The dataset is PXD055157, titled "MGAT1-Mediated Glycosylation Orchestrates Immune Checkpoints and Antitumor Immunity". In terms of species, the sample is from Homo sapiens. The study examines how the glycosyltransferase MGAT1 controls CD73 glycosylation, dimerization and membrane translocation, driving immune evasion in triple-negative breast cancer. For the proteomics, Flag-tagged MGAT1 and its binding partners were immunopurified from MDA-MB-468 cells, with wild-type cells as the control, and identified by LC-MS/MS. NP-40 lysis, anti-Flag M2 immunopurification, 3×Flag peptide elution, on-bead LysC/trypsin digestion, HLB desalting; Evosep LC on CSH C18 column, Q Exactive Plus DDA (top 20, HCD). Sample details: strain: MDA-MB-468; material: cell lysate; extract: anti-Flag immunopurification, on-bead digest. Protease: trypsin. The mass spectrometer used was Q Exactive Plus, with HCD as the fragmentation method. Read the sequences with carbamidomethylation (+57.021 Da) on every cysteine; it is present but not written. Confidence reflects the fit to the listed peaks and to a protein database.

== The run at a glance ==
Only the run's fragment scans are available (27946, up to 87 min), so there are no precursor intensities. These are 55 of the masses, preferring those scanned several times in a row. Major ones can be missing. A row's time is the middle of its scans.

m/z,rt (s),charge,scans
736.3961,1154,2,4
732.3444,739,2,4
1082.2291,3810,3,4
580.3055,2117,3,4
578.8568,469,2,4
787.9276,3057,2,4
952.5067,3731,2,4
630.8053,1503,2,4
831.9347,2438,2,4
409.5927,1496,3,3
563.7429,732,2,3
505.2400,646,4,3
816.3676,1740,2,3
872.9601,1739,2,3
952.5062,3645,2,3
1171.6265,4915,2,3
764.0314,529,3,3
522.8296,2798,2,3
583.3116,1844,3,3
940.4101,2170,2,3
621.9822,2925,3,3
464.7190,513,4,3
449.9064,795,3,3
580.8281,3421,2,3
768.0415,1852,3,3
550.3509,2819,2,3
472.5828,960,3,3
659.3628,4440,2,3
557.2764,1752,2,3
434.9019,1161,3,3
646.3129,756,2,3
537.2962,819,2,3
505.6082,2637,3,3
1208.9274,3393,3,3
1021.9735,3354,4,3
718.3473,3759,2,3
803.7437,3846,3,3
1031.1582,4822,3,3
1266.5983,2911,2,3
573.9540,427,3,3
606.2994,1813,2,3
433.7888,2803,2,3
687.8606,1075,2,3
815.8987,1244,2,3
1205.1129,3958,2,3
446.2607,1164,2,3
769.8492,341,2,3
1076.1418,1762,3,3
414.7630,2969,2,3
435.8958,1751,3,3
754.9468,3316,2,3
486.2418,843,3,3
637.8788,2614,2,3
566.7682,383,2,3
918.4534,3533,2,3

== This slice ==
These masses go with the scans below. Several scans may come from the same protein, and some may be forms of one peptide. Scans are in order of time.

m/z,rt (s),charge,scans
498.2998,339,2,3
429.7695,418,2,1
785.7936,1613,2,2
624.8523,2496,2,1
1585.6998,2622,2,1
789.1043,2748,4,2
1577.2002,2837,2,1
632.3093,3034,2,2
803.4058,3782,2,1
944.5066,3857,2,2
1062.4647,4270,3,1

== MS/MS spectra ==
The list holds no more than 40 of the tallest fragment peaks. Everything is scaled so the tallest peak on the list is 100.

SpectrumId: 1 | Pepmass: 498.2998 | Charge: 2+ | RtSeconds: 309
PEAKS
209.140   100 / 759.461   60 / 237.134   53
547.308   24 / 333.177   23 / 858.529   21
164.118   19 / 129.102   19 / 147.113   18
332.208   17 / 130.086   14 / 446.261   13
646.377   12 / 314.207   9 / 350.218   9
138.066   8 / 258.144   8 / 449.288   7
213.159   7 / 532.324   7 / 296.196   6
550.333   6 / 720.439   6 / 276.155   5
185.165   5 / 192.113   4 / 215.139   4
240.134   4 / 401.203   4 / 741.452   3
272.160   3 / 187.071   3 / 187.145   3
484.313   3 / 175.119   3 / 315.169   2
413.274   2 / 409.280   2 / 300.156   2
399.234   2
Match: HVLVTLGEK - very high
Protein: Myosin light polypeptide 6 (MYL6, P60660)
Interpreted peaks: y1-H2O at 129.102; y1-NH3 at 130.086; y1 at 147.113; VL-CO internal at 185.165; GE internal at 187.071; TL-CO internal at 187.145; a2 at 209.140; VL internal at 213.159; TL internal at 215.139; b2 at 237.134; y2-H2O at 258.144; TLG internal at 272.160; y2 at 276.155; LVT-H2O internal at 296.196; LGE internal at 300.156; LVT internal at 314.207; y3-H2O at 315.169; y3 at 333.177; b3 at 350.218; TLGE internal at 401.203; VLVT internal at 413.274; y4 at 446.261; b4 at 449.288; b5-H2O at 532.324; y5 at 547.308; b5 at 550.333; y6 at 646.377; b7 at 720.439; y7-H2O at 741.452; y7 at 759.461; y8 at 858.529

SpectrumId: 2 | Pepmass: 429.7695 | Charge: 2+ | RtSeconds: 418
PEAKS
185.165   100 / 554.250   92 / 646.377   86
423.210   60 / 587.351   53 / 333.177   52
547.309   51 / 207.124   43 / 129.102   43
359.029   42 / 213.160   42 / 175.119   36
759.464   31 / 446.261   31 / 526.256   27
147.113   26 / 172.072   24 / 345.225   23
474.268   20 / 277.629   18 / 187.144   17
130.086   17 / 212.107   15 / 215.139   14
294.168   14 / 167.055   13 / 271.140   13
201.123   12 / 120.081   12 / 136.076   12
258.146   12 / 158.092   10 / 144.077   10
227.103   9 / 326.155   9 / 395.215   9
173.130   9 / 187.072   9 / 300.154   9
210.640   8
Relative to scan 1, this peptide measures about 137.06 Da lighter. Shared peaks include that scan's y1, y3, y4, y5, y6 and y7. Moved by the same mass: that scan's b3 to 213.160 (b2 here).
Match: VLVTLGEK - very high
Protein: Myosin light polypeptide 6 (MYL6, P60660)
Interpreted peaks: y1-H2O at 129.102; y1-NH3 at 130.086; y1 at 147.113; a2 at 185.165; b2 at 213.160; y2-H2O at 258.146; LGE internal at 300.154; y3 at 333.177; y4 at 446.261; y5 at 547.309; y6 at 646.377; y7 at 759.464

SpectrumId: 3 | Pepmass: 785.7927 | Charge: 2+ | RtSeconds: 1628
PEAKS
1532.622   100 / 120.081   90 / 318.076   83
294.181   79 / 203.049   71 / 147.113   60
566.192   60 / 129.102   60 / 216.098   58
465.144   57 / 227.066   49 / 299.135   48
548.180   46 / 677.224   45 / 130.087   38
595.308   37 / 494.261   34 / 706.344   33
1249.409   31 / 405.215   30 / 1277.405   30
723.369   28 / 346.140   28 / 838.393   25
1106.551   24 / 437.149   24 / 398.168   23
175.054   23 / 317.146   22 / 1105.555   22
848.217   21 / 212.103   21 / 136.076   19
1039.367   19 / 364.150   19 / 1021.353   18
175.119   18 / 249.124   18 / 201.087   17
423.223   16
Match: CDFT[+79.9663]EDQTAEFK - high
Protein: Myosin light polypeptide 6 (MYL6, P60660)
Interpreted peaks: imm F at 120.081; y1-H2O at 129.102; y1-NH3 at 130.087; y1 at 147.113; y2 at 294.181; y3-H2O at 405.215; y3 at 423.223; y4 at 494.261; y5 at 595.308; y6-NH3 at 706.344; y6 at 723.369; y7 at 838.393; b6 at 848.217; a10 at 1249.409; b10 at 1277.405

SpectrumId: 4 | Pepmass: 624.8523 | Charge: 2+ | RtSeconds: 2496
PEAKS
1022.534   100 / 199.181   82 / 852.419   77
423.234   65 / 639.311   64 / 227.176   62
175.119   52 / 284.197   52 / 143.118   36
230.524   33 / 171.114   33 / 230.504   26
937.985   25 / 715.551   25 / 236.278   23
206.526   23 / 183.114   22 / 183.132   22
Match: LLGITKDSVM[+15.9949]R - low
Protein: Talin-2 (TLN2, Q9Y4G6), if the peptide is right
Interpreted peaks: LG-CO internal at 143.118; LG internal at 171.114; y1 at 175.119; a2 at 199.181; b2 at 227.176; b3 at 284.197; y7 at 852.419; y9 at 1022.534

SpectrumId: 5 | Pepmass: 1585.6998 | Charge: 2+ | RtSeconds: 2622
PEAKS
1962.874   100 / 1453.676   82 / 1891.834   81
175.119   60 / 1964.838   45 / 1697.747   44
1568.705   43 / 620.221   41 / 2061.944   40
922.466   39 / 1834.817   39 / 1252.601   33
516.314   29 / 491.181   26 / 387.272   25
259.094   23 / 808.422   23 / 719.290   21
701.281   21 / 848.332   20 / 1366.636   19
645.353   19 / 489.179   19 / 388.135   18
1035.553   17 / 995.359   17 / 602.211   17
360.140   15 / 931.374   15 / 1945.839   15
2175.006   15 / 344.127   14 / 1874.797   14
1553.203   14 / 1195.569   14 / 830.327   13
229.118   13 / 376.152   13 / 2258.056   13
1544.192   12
Match: MTEEEVEM[+15.9949]LVAGHEDSNGCINYEELVR with an M+1 precursor - very high
Protein: a variant or close relative of Myosin light polypeptide 6 (MYL6, P60660)
Interpreted peaks: y1 at 175.119; EV internal at 229.118; EE internal at 259.094; b3-H2O at 344.127; TEE internal at 360.140; VEM[+15.9949] internal at 376.152; y3 at 387.272; EEE internal at 388.135; b4 at 491.181; y4 at 516.314; b5-H2O at 602.211; b5 at 620.221; y5 at 645.353; b6-H2O at 701.281; b6 at 719.290; y6 at 808.422; b7-H2O at 830.327; b7 at 848.332; y7 at 922.466; b8-CH4SO at 931.374; b8 at 995.359; y8 at 1035.553; y9 at 1195.569; y10 at 1252.601; y11 at 1366.636; y12 at 1453.676; prec-CH4SO++ at 1553.203; y13 at 1568.705; y14 at 1697.747; y15 at 1834.817; y16-NH3 at 1874.797; y16 at 1891.834; y17-NH3 at 1945.839; y17 at 1962.874; y18 at 2061.944; y19 at 2175.006; y20-CH4SO at 2258.056

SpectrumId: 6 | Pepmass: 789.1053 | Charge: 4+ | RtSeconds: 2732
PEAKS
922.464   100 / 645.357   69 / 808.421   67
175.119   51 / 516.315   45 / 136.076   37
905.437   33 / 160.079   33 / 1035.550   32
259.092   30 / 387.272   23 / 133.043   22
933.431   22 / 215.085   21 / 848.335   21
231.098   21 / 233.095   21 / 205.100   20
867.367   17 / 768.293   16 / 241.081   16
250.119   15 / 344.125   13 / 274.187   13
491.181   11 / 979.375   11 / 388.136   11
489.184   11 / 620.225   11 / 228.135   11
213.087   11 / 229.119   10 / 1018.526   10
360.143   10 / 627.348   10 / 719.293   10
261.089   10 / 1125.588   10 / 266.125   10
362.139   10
Match: MTEEEVEMLVAGHEDSNGCINYEELVR - very high
Protein: a variant or close relative of Myosin light polypeptide 6 (MYL6, P60660)
Interpreted peaks: imm C(cam) at 133.043; imm Y at 136.076; y1 at 175.119; a2 at 205.100; TE-H2O internal at 213.087; b2-H2O at 215.085; IN internal at 228.135; EV internal at 229.119; TE internal at 231.098; b2 at 233.095; EE-H2O internal at 241.081; EE internal at 259.092; EM internal at 261.089; AGH internal at 266.125; y2 at 274.187; b3-H2O at 344.125; TEE internal at 360.143; b3 at 362.139; y3 at 387.272; EEE internal at 388.136; TEEE internal at 489.184; b4 at 491.181; y4 at 516.315; b5 at 620.225; y5-H2O at 627.348; y5 at 645.357; b6 at 719.293; y6 at 808.421; b7 at 848.335; y7-NH3 at 905.437; y7 at 922.464; b8 at 979.375; y8-NH3 at 1018.526; y8 at 1035.550

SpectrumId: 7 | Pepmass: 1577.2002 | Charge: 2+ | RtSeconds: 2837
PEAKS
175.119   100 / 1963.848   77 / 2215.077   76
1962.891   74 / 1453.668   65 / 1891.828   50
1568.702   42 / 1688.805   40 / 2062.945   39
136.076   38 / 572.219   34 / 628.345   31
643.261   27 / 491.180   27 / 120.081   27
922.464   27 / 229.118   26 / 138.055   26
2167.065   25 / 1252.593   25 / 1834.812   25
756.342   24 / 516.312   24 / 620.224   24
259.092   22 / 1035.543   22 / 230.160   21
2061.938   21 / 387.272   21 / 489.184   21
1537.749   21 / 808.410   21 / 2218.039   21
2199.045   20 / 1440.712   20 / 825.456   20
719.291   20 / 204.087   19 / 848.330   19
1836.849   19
The same neutral mass as scan 6, in a different charge state, but 2 min later. Shared peaks include scan 6's b6, b7, y1, y3, y4, y6, y7 and y8.
Match: MTEEEVEMLVAGHEDSNGCINYEELVR - very high
Protein: a variant or close relative of Myosin light polypeptide 6 (MYL6, P60660)
Interpreted peaks: imm Y at 136.076; y1 at 175.119; EV internal at 229.118; EE internal at 259.092; y3 at 387.272; TEEE internal at 489.184; b4 at 491.180; y4 at 516.312; b5 at 620.224; b6 at 719.291; y6 at 808.410; b7 at 848.330; y7 at 922.464; y8 at 1035.543; y10 at 1252.593; y12 at 1453.668; y13 at 1568.702; y15 at 1834.812; y16 at 1891.828; y17 at 1962.891; y18 at 2061.938; y18 iso1 at 2062.945

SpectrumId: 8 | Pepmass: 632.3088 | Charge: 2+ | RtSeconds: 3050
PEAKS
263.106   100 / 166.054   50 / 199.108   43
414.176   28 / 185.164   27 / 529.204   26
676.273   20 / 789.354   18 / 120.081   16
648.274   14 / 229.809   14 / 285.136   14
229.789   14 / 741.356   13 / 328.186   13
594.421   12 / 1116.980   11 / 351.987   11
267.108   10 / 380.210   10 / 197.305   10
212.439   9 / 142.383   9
Match: VLDFEHFLPM[+15.9949] - very high
Protein: Myosin light polypeptide 6 (MYL6, P60660)
Interpreted peaks: imm F at 120.081; y1 at 166.054; a2 at 185.164; y2-CH4SO at 199.108; y2 at 263.106; EH internal at 267.108; HF internal at 285.136; b3 at 328.186; FEH internal at 414.176; DFEH internal at 529.204; b6 at 741.356; y6 at 789.354

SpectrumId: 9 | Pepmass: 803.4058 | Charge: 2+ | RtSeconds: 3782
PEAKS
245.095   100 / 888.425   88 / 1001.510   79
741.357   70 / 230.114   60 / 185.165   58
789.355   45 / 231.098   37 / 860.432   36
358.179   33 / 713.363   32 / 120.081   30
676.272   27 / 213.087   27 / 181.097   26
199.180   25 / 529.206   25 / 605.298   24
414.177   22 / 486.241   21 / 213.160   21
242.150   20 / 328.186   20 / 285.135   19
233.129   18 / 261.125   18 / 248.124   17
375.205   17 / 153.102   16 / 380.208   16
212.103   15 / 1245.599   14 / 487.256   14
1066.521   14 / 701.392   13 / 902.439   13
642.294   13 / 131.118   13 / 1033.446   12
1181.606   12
Relative to scan 8, this peptide measures about 342.19 Da heavier. Shared peaks include scan 8's b3 and b6. Moved by the same mass: that scan's y2 to 605.298 (y5 here).
Match: VLDFEHFLPM[+15.9949]LQT - very high
Protein: Myosin light polypeptide 6 (MYL6, P60660)
Interpreted peaks: imm F at 120.081; a2 at 185.165; b2 at 213.160; y2-H2O at 230.114; y2-NH3 at 231.098; M[+15.9949]L-CO internal at 233.129; LQ internal at 242.150; PM[+15.9949] internal at 245.095; y2 at 248.124; M[+15.9949]L internal at 261.125; HF internal at 285.135; b3 at 328.186; LPM[+15.9949] internal at 358.179; FEH internal at 414.177; PM[+15.9949]LQ internal at 486.241; DFEH internal at 529.206; y5 at 605.298; a6 at 713.363; b6 at 741.357; a7 at 860.432; b7 at 888.425; b8 at 1001.510; b10-CH4SO at 1181.606; b10 at 1245.599

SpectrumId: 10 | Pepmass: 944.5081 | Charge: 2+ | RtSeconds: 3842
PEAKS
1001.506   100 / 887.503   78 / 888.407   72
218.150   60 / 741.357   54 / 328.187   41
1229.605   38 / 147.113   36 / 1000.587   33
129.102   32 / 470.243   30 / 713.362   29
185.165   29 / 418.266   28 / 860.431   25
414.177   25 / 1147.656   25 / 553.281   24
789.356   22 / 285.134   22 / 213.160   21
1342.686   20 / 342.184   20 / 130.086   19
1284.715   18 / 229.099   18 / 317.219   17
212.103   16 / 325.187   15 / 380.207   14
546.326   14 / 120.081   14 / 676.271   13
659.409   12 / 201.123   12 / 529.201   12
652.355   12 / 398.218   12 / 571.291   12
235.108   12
Against scan 9, the neutral mass is about 282.20 Da heavier. Recurring here: scan 9's b2, b3, b6 and b8. Moved by the same mass: that scan's y5 to 887.503 (y8 here).
Match: VLDFEHFLPMLQTVAK - very high
Protein: Myosin light polypeptide 6 (MYL6, P60660)
Interpreted peaks: imm F at 120.081; y1-H2O at 129.102; y1-NH3 at 130.086; y1 at 147.113; a2 at 185.165; y2-NH3 at 201.123; b2 at 213.160; y2 at 218.150; PM internal at 229.099; HF internal at 285.134; y3 at 317.219; b3 at 328.187; LPM internal at 342.184; HFL internal at 398.218; FEH internal at 414.177; y4 at 418.266; PMLQ internal at 470.243; DFEH internal at 529.201; y5 at 546.326; PMLQT internal at 571.291; y6 at 659.409; a6 at 713.362; b6 at 741.357; y8 at 887.503; y9 at 1000.587; b8 at 1001.506; y10 at 1147.656; b10 at 1229.605; y11 at 1284.715; b11 at 1342.686

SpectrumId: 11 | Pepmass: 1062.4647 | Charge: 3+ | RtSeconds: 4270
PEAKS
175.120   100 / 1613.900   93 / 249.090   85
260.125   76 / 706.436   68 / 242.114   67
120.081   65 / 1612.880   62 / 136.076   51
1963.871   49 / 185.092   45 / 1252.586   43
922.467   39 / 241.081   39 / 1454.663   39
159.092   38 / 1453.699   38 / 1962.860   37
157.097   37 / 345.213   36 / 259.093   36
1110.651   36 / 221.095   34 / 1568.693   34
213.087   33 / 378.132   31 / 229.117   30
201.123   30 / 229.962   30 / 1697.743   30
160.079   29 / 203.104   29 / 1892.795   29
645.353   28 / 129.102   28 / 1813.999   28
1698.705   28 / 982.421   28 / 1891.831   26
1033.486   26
Relative to scan 6, this peptide measures about 31.98 Da heavier. Shared peaks include that scan's y1, y5 and y7.
Match: M[+15.9949]TEEEVEM[+15.9949]LVAGHEDSNGCINYEELVR - high
Protein: a variant or close relative of Myosin light polypeptide 6 (MYL6, P60660)
Interpreted peaks: imm Y at 136.076; y1 at 175.120; b2-CH4SO at 185.092; a2 at 221.095; b2 at 249.090; b3 at 378.132; y5 at 645.353; y7 at 922.467; y10 at 1252.586; y12 at 1453.699; y13 at 1568.693; y14 at 1697.743; y16 at 1891.831; y17 at 1962.860; y17 iso1 at 1963.871

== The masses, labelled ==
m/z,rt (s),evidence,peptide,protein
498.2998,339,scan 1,HVLVTLGEK,MYL6
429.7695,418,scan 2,VLVTLGEK,MYL6
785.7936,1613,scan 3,CDFT[+79.9663]EDQTAEFK,MYL6
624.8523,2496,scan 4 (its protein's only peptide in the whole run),LLGITKDSVM[+15.9949]R (uncertain),"TLN2, if the peptide is right (rests on one peptide)"
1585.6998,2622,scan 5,MTEEEVEM[+15.9949]LVAGHEDSNGCINYEELVR with an M+1 precursor,a variant or close relative of MYL6
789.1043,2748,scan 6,MTEEEVEMLVAGHEDSNGCINYEELVR,a variant or close relative of MYL6
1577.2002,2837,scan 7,MTEEEVEMLVAGHEDSNGCINYEELVR,a variant or close relative of MYL6
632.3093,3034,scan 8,VLDFEHFLPM[+15.9949],MYL6
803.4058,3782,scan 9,VLDFEHFLPM[+15.9949]LQT,MYL6
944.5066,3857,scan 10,VLDFEHFLPMLQTVAK,MYL6
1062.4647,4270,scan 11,M[+15.9949]TEEEVEM[+15.9949]LVAGHEDSNGCINYEELVR,a variant or close relative of MYL6

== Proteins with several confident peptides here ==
- Scans 1, 2, 3, 5, 6, 7, 8, 9, 10 and 11: 7 peptides of Myosin light polypeptide 6 (MYL6, P60660) or of its close relatives.